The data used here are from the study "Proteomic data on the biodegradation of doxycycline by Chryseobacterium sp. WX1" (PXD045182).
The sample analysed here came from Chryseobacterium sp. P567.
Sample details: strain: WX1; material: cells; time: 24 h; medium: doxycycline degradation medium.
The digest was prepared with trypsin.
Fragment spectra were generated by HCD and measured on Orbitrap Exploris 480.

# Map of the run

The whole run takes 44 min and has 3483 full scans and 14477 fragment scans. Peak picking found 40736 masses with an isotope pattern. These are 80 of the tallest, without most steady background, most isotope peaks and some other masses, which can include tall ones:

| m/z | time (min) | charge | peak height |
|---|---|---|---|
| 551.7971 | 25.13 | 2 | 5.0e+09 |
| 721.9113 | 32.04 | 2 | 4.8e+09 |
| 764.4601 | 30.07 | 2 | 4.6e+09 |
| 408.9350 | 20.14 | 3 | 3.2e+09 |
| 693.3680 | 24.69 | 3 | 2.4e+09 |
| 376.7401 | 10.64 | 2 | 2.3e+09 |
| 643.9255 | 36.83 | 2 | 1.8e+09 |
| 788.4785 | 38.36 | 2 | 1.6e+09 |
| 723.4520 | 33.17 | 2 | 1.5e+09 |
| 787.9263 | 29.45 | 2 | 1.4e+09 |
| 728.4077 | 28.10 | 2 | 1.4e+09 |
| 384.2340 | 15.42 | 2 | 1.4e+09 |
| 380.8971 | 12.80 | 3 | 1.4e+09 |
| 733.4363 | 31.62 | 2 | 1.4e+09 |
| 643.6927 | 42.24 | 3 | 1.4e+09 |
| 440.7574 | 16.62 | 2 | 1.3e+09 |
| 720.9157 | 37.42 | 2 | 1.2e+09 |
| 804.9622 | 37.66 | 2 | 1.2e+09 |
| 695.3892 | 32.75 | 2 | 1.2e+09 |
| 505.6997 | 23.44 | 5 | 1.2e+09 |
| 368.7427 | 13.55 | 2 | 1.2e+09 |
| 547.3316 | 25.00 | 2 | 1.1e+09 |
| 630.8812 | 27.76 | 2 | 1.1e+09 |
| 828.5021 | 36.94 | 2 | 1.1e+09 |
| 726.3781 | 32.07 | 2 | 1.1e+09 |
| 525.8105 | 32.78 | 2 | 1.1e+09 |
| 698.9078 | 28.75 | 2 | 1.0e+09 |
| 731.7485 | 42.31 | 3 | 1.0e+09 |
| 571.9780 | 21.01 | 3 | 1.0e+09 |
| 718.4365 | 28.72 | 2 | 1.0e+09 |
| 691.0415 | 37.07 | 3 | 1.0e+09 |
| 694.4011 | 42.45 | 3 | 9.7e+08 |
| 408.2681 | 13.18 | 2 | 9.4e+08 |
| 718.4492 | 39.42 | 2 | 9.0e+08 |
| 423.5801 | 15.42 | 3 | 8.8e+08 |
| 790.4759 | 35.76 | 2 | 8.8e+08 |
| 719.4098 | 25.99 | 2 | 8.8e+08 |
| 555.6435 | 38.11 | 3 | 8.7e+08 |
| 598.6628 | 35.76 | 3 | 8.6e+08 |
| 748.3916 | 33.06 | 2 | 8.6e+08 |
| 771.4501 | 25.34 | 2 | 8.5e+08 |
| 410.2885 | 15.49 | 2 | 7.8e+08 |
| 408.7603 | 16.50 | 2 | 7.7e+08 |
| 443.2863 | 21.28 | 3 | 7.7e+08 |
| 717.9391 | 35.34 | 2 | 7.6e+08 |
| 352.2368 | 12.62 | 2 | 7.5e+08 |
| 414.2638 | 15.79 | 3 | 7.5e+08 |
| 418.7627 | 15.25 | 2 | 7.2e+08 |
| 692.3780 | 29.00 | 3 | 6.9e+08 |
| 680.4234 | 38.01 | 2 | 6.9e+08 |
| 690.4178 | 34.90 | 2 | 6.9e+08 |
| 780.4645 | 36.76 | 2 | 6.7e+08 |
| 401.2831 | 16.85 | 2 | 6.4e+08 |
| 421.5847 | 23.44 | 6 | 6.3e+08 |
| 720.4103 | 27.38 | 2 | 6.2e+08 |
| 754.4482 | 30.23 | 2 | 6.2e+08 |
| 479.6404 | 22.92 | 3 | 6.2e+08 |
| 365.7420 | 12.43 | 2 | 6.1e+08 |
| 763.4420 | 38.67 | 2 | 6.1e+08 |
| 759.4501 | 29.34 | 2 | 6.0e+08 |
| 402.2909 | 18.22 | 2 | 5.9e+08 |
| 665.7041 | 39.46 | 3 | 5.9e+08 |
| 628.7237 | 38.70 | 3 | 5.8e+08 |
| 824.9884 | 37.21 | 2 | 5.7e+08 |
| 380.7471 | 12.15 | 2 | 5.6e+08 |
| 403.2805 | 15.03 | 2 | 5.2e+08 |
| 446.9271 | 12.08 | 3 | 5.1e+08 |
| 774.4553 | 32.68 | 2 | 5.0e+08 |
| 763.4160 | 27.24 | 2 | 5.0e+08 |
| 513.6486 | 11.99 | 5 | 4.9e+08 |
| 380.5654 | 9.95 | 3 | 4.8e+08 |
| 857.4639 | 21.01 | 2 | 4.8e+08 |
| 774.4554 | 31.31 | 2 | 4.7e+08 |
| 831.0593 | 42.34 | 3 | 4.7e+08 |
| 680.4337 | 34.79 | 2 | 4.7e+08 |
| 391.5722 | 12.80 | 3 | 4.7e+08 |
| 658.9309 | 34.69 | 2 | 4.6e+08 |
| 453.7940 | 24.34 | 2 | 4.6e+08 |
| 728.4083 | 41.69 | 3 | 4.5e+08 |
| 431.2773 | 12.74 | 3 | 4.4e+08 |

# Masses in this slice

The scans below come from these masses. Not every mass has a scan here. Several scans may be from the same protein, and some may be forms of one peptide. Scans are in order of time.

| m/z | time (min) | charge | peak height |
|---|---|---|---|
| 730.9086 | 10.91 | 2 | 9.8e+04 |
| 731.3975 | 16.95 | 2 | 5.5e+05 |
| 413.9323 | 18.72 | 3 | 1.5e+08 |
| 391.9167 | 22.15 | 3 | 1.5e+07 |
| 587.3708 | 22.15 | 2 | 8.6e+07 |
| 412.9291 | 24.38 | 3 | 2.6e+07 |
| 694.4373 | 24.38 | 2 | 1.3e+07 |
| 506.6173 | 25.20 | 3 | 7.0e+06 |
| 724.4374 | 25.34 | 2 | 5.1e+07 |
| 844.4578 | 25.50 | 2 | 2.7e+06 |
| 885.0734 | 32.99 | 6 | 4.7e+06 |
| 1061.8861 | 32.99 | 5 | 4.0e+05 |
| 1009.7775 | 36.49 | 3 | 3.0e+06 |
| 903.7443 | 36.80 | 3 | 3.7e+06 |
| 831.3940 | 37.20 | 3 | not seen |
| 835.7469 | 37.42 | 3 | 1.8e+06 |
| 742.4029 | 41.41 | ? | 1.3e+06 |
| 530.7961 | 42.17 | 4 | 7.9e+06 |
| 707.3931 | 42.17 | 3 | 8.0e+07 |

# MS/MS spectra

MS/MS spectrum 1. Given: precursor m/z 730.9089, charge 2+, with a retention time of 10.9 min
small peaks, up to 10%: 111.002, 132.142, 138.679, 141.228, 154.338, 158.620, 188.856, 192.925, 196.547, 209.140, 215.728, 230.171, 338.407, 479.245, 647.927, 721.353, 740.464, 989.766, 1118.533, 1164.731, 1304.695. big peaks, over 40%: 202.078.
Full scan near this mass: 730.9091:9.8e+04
Labelled peaks: -
Best candidate: no reliable match

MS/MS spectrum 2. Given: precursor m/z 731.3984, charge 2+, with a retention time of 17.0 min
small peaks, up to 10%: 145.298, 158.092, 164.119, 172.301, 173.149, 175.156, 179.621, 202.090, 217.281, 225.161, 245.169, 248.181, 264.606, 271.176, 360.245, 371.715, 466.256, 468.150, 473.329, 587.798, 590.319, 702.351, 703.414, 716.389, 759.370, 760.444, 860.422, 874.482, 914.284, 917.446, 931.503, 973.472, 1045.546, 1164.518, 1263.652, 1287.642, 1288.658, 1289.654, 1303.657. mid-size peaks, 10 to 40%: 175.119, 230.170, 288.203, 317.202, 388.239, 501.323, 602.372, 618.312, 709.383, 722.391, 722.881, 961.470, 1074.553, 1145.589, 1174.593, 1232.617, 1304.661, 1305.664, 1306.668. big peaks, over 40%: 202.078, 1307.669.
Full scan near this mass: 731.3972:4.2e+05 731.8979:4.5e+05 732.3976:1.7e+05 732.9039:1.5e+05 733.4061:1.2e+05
Labelled peaks: y1-NH3+ 158.092, y1+ 175.119, tag ion 230.170, y2-NH3+ 271.176, y2+ 288.203, b1+ 317.202, a2+ 360.245, b2+ 388.239, a3+ 473.329, b3+ 501.323, b4+ 602.372, y6+ 702.351, b5+ 703.414, p-H2O++ 722.391, p-NH3++ 722.881, y7+ 759.370, b6+ 760.444, y8+ 860.422, b7+ 874.482, b8+ 931.503, y9+ 961.470, b9+ 1045.546, y10+ 1074.553, y11+ 1145.589, b10+ 1174.593
Best candidate: (tmt)-SAITTGNGNEIR [0.99]
Source protein: Urea amidohydrolase (EU348_07965, A0A411DL59, Chryseobacterium indologenes)

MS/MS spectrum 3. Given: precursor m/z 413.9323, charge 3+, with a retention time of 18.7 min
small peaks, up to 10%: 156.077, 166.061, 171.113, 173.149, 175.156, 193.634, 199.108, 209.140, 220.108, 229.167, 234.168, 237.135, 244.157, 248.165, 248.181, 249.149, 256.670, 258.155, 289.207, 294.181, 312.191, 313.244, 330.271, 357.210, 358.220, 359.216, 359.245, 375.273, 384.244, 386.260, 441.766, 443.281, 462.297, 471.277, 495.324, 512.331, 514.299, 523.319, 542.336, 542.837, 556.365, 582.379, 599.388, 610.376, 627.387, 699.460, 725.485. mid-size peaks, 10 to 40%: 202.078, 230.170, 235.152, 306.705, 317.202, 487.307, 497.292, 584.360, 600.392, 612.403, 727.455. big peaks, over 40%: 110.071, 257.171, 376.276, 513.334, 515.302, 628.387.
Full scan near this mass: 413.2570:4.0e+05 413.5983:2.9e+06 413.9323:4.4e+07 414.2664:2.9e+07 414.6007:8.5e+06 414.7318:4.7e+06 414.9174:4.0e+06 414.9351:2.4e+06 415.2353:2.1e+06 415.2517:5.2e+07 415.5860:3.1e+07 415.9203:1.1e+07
Labelled peaks: H immonium 110.071, internal-PT-CO 171.113, internal-PT 199.108, internal-VH-CO 209.140, tag ion 230.170, internal-VH 237.135, y2++ 257.171, a1+ 289.207, internal-PTI-H2O 294.181, y3++ 306.705, internal-PTI 312.191, b1+ 317.202, y1-NH3+ 359.245, y1+ 376.276, a2+ 386.260, y6++ 462.297, a3+ 487.307, y2-H2O+ 495.324, b3-H2O+ 497.292, y2+ 513.334, b3+ 515.302, a4+ 600.392, b4-H2O+ 610.376, y3+ 612.403, b4+ 628.387, a5+ 699.460, y4+ 725.485, b5+ 727.455
Best candidate: (tmt)-SPTIVHK(tmt) [0.98]
Source protein: Aldehyde dehydrogenase (EU348_03495, A0A411DIY8, Chryseobacterium indologenes)

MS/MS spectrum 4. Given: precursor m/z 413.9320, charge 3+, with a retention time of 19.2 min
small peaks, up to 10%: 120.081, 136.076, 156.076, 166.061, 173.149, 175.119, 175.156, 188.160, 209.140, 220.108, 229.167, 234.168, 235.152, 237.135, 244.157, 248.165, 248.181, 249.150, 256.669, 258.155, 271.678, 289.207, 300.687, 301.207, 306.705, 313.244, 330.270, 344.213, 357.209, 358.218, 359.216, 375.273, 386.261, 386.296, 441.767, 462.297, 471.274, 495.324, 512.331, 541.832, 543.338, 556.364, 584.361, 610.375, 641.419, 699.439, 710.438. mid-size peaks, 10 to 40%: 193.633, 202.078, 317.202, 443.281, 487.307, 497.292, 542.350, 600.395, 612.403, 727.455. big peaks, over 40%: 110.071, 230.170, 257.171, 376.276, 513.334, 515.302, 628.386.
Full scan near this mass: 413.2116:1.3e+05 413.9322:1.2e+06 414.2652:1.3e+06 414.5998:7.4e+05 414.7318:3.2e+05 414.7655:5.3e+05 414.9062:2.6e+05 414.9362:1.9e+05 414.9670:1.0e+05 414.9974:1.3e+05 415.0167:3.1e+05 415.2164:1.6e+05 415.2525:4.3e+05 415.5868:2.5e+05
Same precursor as scan 3. The peaks in common include that scan's b4+, b5+, y1+, y2+, y2++, y3+, y3++ and y6++.
Labelled peaks: H immonium 110.071, internal-VH-CO 209.140, tag ion 230.170, internal-VH 237.135, y2++ 257.171, a1+ 289.207, y3++ 306.705, b1+ 317.202, y1+ 376.276, a2+ 386.261, y6++ 462.297, a3+ 487.307, y2-H2O+ 495.324, b3-H2O+ 497.292, y2+ 513.334, b3+ 515.302, a4+ 600.395, b4-H2O+ 610.375, y3+ 612.403, b4+ 628.386, b5+ 727.455
Best candidate: (tmt)-SPTIVHK(tmt) [0.95]
Source protein: Aldehyde dehydrogenase (EU348_03495, A0A411DIY8, Chryseobacterium indologenes)

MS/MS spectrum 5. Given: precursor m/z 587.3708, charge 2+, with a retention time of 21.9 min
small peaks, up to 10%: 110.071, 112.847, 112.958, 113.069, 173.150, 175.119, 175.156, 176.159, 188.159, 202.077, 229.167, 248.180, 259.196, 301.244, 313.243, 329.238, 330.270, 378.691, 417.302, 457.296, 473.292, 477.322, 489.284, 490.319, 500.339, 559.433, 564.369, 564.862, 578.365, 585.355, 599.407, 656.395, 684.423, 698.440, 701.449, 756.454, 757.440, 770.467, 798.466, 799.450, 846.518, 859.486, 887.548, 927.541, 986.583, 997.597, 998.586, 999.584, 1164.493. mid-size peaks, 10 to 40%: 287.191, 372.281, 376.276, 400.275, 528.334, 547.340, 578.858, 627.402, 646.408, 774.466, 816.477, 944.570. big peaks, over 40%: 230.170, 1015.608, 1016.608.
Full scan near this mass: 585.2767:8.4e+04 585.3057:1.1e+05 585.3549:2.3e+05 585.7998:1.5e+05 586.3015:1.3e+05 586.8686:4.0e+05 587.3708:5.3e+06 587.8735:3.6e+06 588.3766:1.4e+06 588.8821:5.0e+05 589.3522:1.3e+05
Labelled peaks: tag ion 230.170, a1+ 259.196, b1+ 287.191, a2+ 372.281, y1+ 376.276, b2+ 400.275, y2-NH3+ 473.292, y2+ 490.319, a3+ 500.339, b3+ 528.334, y3+ 547.340, p-H2O++ 578.365, p-NH3++ 578.858, a4+ 599.407, b4+ 627.402, y4+ 646.408, b5+ 684.423, y5-NH3+ 757.440, a6+ 770.467, y5+ 774.466, b6+ 798.466, y6+ 887.548
Best candidate: (tmt)-GLQVGNK(tmt) [0.99]
Source protein: tRNA uridine(34) hydroxylase (trhO, A0A411DNT2, Chryseobacterium indologenes)

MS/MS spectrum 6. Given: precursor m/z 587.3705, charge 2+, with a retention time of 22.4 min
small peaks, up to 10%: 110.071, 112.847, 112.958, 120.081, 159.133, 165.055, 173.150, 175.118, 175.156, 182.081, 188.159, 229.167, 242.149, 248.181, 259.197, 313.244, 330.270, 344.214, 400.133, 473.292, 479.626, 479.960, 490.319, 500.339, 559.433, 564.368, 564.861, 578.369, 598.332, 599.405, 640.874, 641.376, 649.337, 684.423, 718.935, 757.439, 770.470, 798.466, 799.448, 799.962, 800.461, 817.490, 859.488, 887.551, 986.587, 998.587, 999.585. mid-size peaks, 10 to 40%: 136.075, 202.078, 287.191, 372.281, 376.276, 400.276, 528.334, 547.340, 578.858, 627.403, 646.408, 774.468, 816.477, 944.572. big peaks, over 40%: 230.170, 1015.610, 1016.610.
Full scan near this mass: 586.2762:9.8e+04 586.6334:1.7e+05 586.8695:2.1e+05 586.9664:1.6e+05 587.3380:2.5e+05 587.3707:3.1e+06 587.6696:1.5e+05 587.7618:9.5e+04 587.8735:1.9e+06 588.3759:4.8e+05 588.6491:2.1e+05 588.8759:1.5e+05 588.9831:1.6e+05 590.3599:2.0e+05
The same precursor as scan 5. The peaks in common include scan 5's b5+, b6+, y1+, y2+, y3+, y4+, y5+ and y6+.
Labelled peaks: tag ion 230.170, a1+ 259.197, b1+ 287.191, a2+ 372.281, y1+ 376.276, b2+ 400.276, y2-NH3+ 473.292, y2+ 490.319, a3+ 500.339, b3+ 528.334, y3+ 547.340, p-H2O++ 578.369, p-NH3++ 578.858, a4+ 599.405, b4+ 627.403, y4+ 646.408, b5+ 684.423, y5-NH3+ 757.439, a6+ 770.470, y5+ 774.468, b6+ 798.466, y6+ 887.551
Best candidate: (tmt)-GLQVGNK(tmt) [0.99]
Source protein: tRNA uridine(34) hydroxylase (trhO, A0A411DNT2, Chryseobacterium indologenes)

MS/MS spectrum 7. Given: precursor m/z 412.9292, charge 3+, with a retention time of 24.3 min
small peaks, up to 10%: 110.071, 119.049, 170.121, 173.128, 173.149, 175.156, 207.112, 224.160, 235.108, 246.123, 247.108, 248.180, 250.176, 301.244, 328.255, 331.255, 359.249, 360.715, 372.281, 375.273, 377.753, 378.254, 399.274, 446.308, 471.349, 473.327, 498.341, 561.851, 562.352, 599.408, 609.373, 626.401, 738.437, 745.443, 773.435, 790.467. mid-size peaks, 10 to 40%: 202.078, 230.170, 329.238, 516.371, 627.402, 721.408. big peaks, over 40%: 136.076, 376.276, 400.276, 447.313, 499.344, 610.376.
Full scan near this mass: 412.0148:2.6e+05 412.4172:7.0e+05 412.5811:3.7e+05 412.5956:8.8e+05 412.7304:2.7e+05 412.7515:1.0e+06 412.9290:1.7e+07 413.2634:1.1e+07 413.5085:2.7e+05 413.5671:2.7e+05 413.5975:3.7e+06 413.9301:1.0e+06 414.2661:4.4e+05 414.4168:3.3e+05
Labelled peaks: Y immonium 136.076, internal-YA-CO 207.112, y2++ 224.160, tag ion 230.170, internal-YA 235.108, a1+ 301.244, b1+ 329.238, y1-NH3+ 359.249, a2+ 372.281, y1+ 376.276, b2+ 400.276, y2+ 447.313, a3+ 471.349, b3+ 499.344, a4+ 599.408, y3+ 610.376, b4+ 627.402, y4-NH3+ 721.408, y4+ 738.437, b5-NH3+ 773.435, b5+ 790.467
Best candidate: (tmt)-VAVQYAK(tmt) [0.99]
Source protein: alcohol dehydrogenase (adhP, A0A411DJ47, Chryseobacterium indologenes)

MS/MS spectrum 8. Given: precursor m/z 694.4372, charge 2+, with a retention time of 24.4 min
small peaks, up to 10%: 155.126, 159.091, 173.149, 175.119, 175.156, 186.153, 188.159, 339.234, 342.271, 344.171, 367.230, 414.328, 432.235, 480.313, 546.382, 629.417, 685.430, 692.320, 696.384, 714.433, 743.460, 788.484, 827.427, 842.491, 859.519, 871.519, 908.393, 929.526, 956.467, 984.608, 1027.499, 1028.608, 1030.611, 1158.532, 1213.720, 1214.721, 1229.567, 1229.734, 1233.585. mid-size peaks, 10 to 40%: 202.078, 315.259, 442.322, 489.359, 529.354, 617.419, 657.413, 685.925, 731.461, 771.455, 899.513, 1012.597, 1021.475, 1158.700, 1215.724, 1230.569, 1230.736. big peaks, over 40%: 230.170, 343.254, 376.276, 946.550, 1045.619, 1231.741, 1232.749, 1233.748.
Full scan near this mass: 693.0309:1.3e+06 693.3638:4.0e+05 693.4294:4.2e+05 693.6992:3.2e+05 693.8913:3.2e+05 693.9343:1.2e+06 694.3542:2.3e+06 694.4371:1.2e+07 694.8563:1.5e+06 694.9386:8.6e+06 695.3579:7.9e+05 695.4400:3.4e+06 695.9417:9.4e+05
Labelled peaks: tag ion 230.170, a1+ 315.259, b1+ 343.254, y1+ 376.276, a2+ 414.328, b2+ 442.322, y2+ 489.359, b3+ 529.354, y3+ 617.419, a4+ 629.417, b4+ 657.413, p-H2O++ 685.430, p-NH3++ 685.925, y4-NH3+ 714.433, y4+ 731.461, a5+ 743.460, b5+ 771.455, y5-NH3+ 842.491, y5+ 859.519, a6+ 871.519, b6+ 899.513, y6-NH3+ 929.526, y6+ 946.550, a7+ 984.608, b7+ 1012.597, y7+ 1045.619
Best candidate: (tmt)-IVSQNQIK(tmt) [0.99]
Source protein: Aldehyde dehydrogenase (EU348_03495, A0A411DIY8, Chryseobacterium indologenes)

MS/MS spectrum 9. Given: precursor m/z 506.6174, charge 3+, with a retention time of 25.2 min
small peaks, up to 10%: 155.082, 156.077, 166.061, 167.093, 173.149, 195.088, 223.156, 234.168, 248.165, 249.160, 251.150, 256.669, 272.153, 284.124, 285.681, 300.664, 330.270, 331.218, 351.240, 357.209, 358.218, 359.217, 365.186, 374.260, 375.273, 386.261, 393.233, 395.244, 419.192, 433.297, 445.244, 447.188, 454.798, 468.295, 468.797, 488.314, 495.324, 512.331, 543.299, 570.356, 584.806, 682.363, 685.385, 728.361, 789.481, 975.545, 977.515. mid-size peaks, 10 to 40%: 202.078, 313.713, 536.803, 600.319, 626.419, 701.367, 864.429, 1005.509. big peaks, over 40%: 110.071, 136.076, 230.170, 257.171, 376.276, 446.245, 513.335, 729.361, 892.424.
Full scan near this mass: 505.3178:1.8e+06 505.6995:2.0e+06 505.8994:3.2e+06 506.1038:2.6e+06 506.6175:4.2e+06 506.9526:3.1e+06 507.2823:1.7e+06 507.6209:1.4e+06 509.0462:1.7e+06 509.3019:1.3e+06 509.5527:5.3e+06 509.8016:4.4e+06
Labelled peaks: H immonium 110.071, Y immonium 136.076, internal-PG 155.082, internal-LH-CO 223.156, tag ion 230.170, internal-LH 251.150, y2++ 257.171, internal-PGE 284.124, y3++ 313.713, b1+ 331.218, y1+ 376.276, y4++ 395.244, b2+ 446.245, internal-PGEY 447.188, y2-H2O+ 495.324, y2+ 513.335, y7++ 536.803, b3+ 543.299, b4+ 600.319, y3+ 626.419, a5+ 701.367, b5+ 729.361, y4+ 789.481, a6+ 864.429, b6+ 892.424, y6+ 975.545, a7+ 977.515, b7+ 1005.509
Best candidate: (tmt)-TDPGEYLHK(tmt) [0.99]
Source protein: alcohol dehydrogenase (adhP, A0A411DJ47, Chryseobacterium indologenes)

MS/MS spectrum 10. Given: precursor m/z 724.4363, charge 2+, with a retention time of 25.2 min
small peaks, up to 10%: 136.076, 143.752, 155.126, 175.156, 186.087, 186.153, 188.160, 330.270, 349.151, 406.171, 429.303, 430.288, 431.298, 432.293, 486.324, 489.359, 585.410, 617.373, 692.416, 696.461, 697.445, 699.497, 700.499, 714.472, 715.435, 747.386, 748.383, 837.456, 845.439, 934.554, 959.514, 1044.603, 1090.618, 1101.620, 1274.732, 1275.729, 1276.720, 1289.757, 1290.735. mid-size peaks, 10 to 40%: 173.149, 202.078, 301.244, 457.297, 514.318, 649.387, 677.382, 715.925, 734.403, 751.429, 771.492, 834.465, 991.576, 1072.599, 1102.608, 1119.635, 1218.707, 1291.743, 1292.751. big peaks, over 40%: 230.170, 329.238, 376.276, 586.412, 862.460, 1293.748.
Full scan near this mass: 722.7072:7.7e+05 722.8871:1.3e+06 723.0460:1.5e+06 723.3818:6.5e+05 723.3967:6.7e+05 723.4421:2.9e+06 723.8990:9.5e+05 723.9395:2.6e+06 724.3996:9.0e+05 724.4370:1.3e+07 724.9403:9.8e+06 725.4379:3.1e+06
Labelled peaks: Y immonium 136.076, internal-QG 186.087, tag ion 230.170, a1+ 301.244, b1+ 329.238, internal-QGY 349.151, y1+ 376.276, internal-QGYG 406.171, a2+ 429.303, b2+ 457.297, a3+ 486.324, y2+ 489.359, b3+ 514.318, y3+ 586.412, a4+ 649.387, b4+ 677.382, y4-H2O+ 696.461, y4-NH3+ 697.445, y4+ 714.472, p-H2O++ 715.435, p-NH3++ 715.925, b5+ 734.403, y5+ 771.492, a6+ 834.465, b6-NH3+ 845.439, b6+ 862.460, y6+ 934.554, b7+ 959.514, y7+ 991.576, a8+ 1044.603, b8+ 1072.599, y8-NH3+ 1102.608, y8+ 1119.635
Best candidate: (tmt)-VQGYGQPLK(tmt) [0.99]
Source protein: alcohol dehydrogenase (adhP, A0A411DJ47, Chryseobacterium indologenes)

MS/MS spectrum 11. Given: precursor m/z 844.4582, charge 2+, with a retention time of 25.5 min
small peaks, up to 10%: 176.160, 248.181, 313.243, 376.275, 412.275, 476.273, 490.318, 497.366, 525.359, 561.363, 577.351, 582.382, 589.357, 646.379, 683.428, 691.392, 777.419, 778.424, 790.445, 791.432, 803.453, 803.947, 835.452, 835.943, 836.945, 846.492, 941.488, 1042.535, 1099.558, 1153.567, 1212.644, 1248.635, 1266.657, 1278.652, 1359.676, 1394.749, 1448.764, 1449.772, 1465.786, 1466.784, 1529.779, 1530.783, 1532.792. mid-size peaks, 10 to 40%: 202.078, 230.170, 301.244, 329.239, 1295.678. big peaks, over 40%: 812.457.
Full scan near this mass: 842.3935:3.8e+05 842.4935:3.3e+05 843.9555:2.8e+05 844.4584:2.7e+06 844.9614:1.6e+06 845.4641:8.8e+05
Labelled peaks: tag ion 230.170, a1+ 301.244, b1+ 329.239, y1+ 376.275, b2-CH4SO+ 412.275, b2+ 476.273, y2+ 490.318, b3-CH4SO+ 525.359, a3+ 561.363, y3+ 577.351, b4-CH4SO+ 582.382, b3+ 589.357, b4+ 646.379, b5-CH4SO+ 683.428, y4+ 691.392, y5+ 778.424, p-CH4SO++ 812.457, p-H2O++ 835.452, p-NH3++ 835.943, b6-CH4SO+ 846.492, y6+ 941.488, y7+ 1042.535, y8+ 1099.558, y9+ 1212.644, b10-CH4SO+ 1248.635, y10-CH4SO+ 1295.678, y10+ 1359.676
Best candidate: (tmt)-VM(ox)LGTYSNSNK(tmt) [0.99]
Source protein: Gliding motility protein GldM (EU348_15010, A0A411DQ30, Chryseobacterium indologenes)

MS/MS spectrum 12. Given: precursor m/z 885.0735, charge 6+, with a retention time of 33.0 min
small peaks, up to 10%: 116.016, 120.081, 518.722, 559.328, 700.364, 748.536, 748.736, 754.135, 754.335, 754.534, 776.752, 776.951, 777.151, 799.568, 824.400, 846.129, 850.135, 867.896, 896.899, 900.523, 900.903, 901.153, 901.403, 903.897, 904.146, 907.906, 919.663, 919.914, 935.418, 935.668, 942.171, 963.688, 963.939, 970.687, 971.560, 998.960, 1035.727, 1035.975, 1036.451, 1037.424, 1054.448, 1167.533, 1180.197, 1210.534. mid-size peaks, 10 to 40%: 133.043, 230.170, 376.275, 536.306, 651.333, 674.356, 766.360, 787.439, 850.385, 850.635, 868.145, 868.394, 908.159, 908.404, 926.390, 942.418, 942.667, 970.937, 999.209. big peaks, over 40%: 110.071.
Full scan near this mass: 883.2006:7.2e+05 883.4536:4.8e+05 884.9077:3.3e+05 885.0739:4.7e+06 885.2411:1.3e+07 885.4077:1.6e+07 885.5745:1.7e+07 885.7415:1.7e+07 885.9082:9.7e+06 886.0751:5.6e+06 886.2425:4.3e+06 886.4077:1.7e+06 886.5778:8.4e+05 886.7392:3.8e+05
Labelled peaks: H immonium 110.071, F immonium 120.081, C(cam) immonium 133.043, tag ion 230.170, y1+ 376.275, y6-H2O++ 518.722, y2+ 536.306, b3+ 559.328, y3+ 651.333, b4+ 674.356, b14+++ 700.364, y4+ 766.360, b5+ 787.439, b17+++ 824.400, b6+ 900.523, y5+ 926.390, b7+ 971.560, y23+++ 1037.424, y6+ 1054.448, y7+ 1167.533
Best candidate: (tmt)-ITDDIIAQC(cam)HQC(cam)GK(tmt)PC(cam)DNHTNC(cam)ANDAC(cam)HLLFIQC(cam)DDC(cam)K(tmt) [0.90]
Source protein: tRNA uridine(34) hydroxylase (trhO, A0A411DNT2, Chryseobacterium indologenes)

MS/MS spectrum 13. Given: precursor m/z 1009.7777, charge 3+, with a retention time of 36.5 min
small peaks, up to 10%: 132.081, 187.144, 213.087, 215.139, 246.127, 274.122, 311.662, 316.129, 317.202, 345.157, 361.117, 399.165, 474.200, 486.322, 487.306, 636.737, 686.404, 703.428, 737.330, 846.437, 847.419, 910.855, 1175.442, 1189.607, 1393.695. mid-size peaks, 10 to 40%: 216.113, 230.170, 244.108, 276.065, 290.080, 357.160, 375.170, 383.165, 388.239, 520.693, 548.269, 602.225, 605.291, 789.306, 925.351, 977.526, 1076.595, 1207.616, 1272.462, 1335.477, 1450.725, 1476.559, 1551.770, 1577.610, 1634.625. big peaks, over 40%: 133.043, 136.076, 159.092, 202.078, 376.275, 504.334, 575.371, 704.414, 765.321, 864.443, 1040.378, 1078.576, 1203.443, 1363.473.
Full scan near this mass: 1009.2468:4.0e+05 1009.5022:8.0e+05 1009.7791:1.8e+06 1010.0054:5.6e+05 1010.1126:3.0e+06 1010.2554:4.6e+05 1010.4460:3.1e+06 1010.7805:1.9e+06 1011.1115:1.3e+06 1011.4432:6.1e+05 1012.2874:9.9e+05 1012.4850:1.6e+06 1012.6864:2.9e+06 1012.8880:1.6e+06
Labelled peaks: C(cam) immonium 133.043, Y immonium 136.076, W immonium 159.092, internal-IT-CO 187.144, internal-IT 215.139, internal-GW-CO 216.113, tag ion 230.170, internal-GW 244.108, internal-C(cam)I-CO 246.127, internal-C(cam)I 274.122, internal-C(cam)D 276.065, internal-C(cam)E 290.080, internal-WE 316.129, b1+ 317.202, internal-TGW 345.157, internal-C(cam)IT-H2O 357.160, internal-C(cam)EA 361.117, internal-C(cam)IT 375.170, y1+ 376.275, b2+ 388.239, internal-TGWE 474.200, y2-H2O+ 486.322, y2-NH3+ 487.306, y2+ 504.334, b3+ 548.269, y3+ 575.371, b4+ 605.291, y4-H2O+ 686.404, y4+ 704.414, a5+ 737.330, b5+ 765.321, y5-H2O+ 846.437, y5-NH3+ 847.419, y5+ 864.443, b6+ 925.351, y6+ 977.526, b7+ 1040.378, y7+ 1078.576, a8+ 1175.442, y8-H2O+ 1189.607, b8+ 1203.443, y8+ 1207.616, a9+ 1335.477, b9+ 1363.473, y9+ 1393.695, y10+ 1450.725, b10+ 1476.559, y11+ 1551.770, b11+ 1577.610, b12+ 1634.625
Best candidate: (tmt)-SAC(cam)GC(cam)C(cam)DYC(cam)ITGWETLC(cam)EAQK(tmt) [0.99]
Source protein: alcohol dehydrogenase (adhP, A0A411DJ47, Chryseobacterium indologenes)

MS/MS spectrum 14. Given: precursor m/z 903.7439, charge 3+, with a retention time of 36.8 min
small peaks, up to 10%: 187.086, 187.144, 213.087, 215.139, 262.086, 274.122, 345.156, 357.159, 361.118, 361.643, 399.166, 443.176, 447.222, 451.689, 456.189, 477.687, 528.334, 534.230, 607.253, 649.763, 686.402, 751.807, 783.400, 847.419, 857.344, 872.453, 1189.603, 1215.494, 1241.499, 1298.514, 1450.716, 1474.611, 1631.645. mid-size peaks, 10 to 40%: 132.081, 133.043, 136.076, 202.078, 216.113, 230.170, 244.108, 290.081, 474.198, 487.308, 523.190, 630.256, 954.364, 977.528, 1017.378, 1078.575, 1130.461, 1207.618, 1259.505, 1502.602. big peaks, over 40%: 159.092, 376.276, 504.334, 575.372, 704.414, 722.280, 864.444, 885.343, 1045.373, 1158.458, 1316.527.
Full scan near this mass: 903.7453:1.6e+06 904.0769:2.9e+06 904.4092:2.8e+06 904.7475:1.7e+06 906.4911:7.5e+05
Relative to scan 13, this peptide measures about 318.10 Da lighter. Shared peaks include that scan's y2+, y3+, y4+, y5+, y6+, y7+, y8+ and y10+. Shifted by that mass: that scan's b5+ to 447.222 (b2+ here), b6+ to 607.253 (b3+ here), b7+ to 722.280 (b4+ here), b8+ to 885.343 (b5+ here), b9+ to 1045.373 (b6+ here).
Labelled peaks: C(cam) immonium 133.043, Y immonium 136.076, W immonium 159.092, internal-IT-CO 187.144, internal-IT 215.139, internal-GW-CO 216.113, tag ion 230.170, internal-GW 244.108, internal-C(cam)E-CO 262.086, internal-C(cam)I 274.122, internal-C(cam)E 290.081, internal-TGW 345.156, internal-C(cam)EA 361.118, y1+ 376.276, b2+ 447.222, internal-TGWE 474.198, y2-NH3+ 487.308, y2+ 504.334, y3+ 575.372, b3+ 607.253, y4-H2O+ 686.402, y4+ 704.414, b4+ 722.280, y5-NH3+ 847.419, a5+ 857.344, y5+ 864.444, b5+ 885.343, y6+ 977.528, a6+ 1017.378, b6+ 1045.373, y7+ 1078.575, a7+ 1130.461, b7+ 1158.458, y8-H2O+ 1189.603, y8+ 1207.618, b8-H2O+ 1241.499, b8+ 1259.505, b9-H2O+ 1298.514, b9+ 1316.527, y10+ 1450.716, a10+ 1474.611, b10+ 1502.602, b11+ 1631.645
Best candidate: (tmt)-GC(cam)C(cam)DYC(cam)ITGWETLC(cam)EAQK(tmt) [0.99]
Source protein: alcohol dehydrogenase (adhP, A0A411DJ47, Chryseobacterium indologenes)

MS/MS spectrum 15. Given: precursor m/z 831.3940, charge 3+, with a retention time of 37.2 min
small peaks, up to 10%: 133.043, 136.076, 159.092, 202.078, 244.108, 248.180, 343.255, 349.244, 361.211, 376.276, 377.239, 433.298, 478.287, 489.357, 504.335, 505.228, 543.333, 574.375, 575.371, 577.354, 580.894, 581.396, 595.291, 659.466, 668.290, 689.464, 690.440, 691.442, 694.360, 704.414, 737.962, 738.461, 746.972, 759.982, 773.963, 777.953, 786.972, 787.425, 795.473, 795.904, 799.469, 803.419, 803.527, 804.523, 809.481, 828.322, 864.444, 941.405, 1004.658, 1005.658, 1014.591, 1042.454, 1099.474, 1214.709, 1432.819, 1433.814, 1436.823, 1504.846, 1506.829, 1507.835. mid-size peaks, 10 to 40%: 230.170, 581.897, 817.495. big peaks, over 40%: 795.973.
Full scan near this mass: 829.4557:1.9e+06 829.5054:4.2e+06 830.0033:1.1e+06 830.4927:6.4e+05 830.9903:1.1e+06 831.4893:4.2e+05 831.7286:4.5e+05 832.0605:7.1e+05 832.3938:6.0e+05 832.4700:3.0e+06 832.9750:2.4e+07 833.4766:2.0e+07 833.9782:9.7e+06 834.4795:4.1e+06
Relative to scan 14, this peptide measures about 217.05 Da lighter. Shared peaks include that scan's y1+, y2+, y3+, y4+ and y5+. Moved by the same mass: scan 14's b4+ to 505.228 (b2+ here), b5+ to 668.290 (b3+ here), b6+ to 828.322 (b4+ here), b7+ to 941.405 (b5+ here), b8+ to 1042.454 (b6+ here).
Labelled peaks: C(cam) immonium 133.043, Y immonium 136.076, W immonium 159.092, tag ion 230.170, y1+ 376.276, y2+ 504.335, b2+ 505.228, y3+ 575.371, b3+ 668.290, y4+ 704.414, b4+ 828.322, y5+ 864.444, b5+ 941.405, b6+ 1042.454, b7+ 1099.474
Best candidate: (tmt)-C(cam)DYC(cam)ITGWETLC(cam)EAQK(tmt) [0.99]
Source protein: alcohol dehydrogenase (adhP, A0A411DJ47, Chryseobacterium indologenes)

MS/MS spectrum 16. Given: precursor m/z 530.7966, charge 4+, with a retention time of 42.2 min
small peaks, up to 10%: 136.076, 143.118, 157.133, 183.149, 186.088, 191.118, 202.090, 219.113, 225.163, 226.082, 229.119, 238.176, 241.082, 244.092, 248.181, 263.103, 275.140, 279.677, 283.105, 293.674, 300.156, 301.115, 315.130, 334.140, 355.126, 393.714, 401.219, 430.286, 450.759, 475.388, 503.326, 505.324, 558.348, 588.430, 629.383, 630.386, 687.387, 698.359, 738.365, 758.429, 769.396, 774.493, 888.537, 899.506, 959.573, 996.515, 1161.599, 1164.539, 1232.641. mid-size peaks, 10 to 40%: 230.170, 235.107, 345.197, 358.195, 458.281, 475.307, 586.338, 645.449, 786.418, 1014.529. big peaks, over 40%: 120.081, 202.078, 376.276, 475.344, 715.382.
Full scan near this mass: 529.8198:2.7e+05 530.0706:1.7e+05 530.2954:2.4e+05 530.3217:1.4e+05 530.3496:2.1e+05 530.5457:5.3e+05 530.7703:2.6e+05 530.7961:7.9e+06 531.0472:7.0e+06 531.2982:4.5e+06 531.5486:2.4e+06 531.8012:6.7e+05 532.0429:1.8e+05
Labelled peaks: F immonium 120.081, internal-AN 186.088, internal-FA-CO 191.118, internal-FA 219.113, internal-NE-H2O 226.082, internal-LD 229.119, tag ion 230.170, internal-DF-CO 235.107, y2++ 238.176, internal-NE 244.092, internal-DF 263.103, internal-NEG-H2O 283.105, internal-ALD 300.156, internal-NEG 301.115, internal-ANE 315.130, internal-DFA 334.140, b1+ 345.197, y1+ 376.276, a2+ 430.286, b2+ 458.281, y2+ 475.344, a3+ 558.348, b3+ 586.338, y3+ 588.430, y4+ 645.449, a4+ 687.387, b4-NH3+ 698.359, b4+ 715.382, a5+ 758.429, b5-NH3+ 769.396, y5+ 774.493, b5+ 786.418, y6+ 888.537, b6+ 899.506, y7+ 959.573, b7-H2O+ 996.515, b7+ 1014.529, b8+ 1161.599, b9+ 1232.641
Best candidate: (tmt)-DLQEALDFANEGLVK(tmt) [0.99]
Source protein: alcohol dehydrogenase (adhP, A0A411DJ47, Chryseobacterium indologenes)

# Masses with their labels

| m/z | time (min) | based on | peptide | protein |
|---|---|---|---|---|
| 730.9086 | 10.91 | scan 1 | no label | - |
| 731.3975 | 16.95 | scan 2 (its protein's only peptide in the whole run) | (tmt)-SAITTGNGNEIR | Urea amidohydrolase (A0A411DL59) (rests on one peptide) |
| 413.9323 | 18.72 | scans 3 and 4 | (tmt)-SPTIVHK(tmt) | Aldehyde dehydrogenase (A0A411DIY8) |
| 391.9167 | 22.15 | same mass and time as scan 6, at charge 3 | (tmt)-GLQVGNK(tmt) | trhO |
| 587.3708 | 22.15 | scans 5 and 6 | (tmt)-GLQVGNK(tmt) | trhO |
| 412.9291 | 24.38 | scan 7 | (tmt)-VAVQYAK(tmt) | adhP |
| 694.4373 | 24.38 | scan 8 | (tmt)-IVSQNQIK(tmt) | Aldehyde dehydrogenase (A0A411DIY8) |
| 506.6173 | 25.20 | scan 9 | (tmt)-TDPGEYLHK(tmt) | adhP |
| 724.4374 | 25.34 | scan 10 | (tmt)-VQGYGQPLK(tmt) | adhP |
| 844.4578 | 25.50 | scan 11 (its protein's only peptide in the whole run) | (tmt)-VM(ox)LGTYSNSNK(tmt) | Gliding motility protein GldM (A0A411DQ30) (rests on one peptide) |
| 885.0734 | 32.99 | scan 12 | (tmt)-ITDDIIAQC(cam)HQC(cam)GK(tmt)PC(cam)DNHTNC(cam)ANDAC(cam)HLLFIQC(cam)DDC(cam)K(tmt) | trhO |
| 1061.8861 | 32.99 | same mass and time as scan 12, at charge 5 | (tmt)-ITDDIIAQC(cam)HQC(cam)GK(tmt)PC(cam)DNHTNC(cam)ANDAC(cam)HLLFIQC(cam)DDC(cam)K(tmt) | trhO |
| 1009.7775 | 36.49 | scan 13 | (tmt)-SAC(cam)GC(cam)C(cam)DYC(cam)ITGWETLC(cam)EAQK(tmt) | adhP |
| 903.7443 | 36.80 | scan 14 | (tmt)-GC(cam)C(cam)DYC(cam)ITGWETLC(cam)EAQK(tmt) | adhP |
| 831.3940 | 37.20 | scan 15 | (tmt)-C(cam)DYC(cam)ITGWETLC(cam)EAQK(tmt) | adhP |
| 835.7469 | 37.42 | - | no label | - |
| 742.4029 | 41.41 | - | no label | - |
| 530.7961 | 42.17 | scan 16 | (tmt)-DLQEALDFANEGLVK(tmt) | adhP |
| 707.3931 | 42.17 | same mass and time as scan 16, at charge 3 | (tmt)-DLQEALDFANEGLVK(tmt) | adhP |

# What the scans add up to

- Scans 3, 4 and 8: 2 peptides of Aldehyde dehydrogenase (EU348_03495, A0A411DIY8, Chryseobacterium indologenes). These scans cover residues 222-228 and 290-297 of its 439 residues.
- Scans 5, 6 and 12: 2 peptides of tRNA uridine(34) hydroxylase (trhO, A0A411DNT2, Chryseobacterium indologenes). These scans cover residues 258-295 and 323-329 of its 453 residues.
- Scans 7, 9, 10, 13, 14, 15 and 16: 7 peptides of alcohol dehydrogenase (adhP, A0A411DJ47, Chryseobacterium indologenes). These scans cover residues 11-19, 94-114, 183-189, 222-230 and 295-309 of its 344 residues.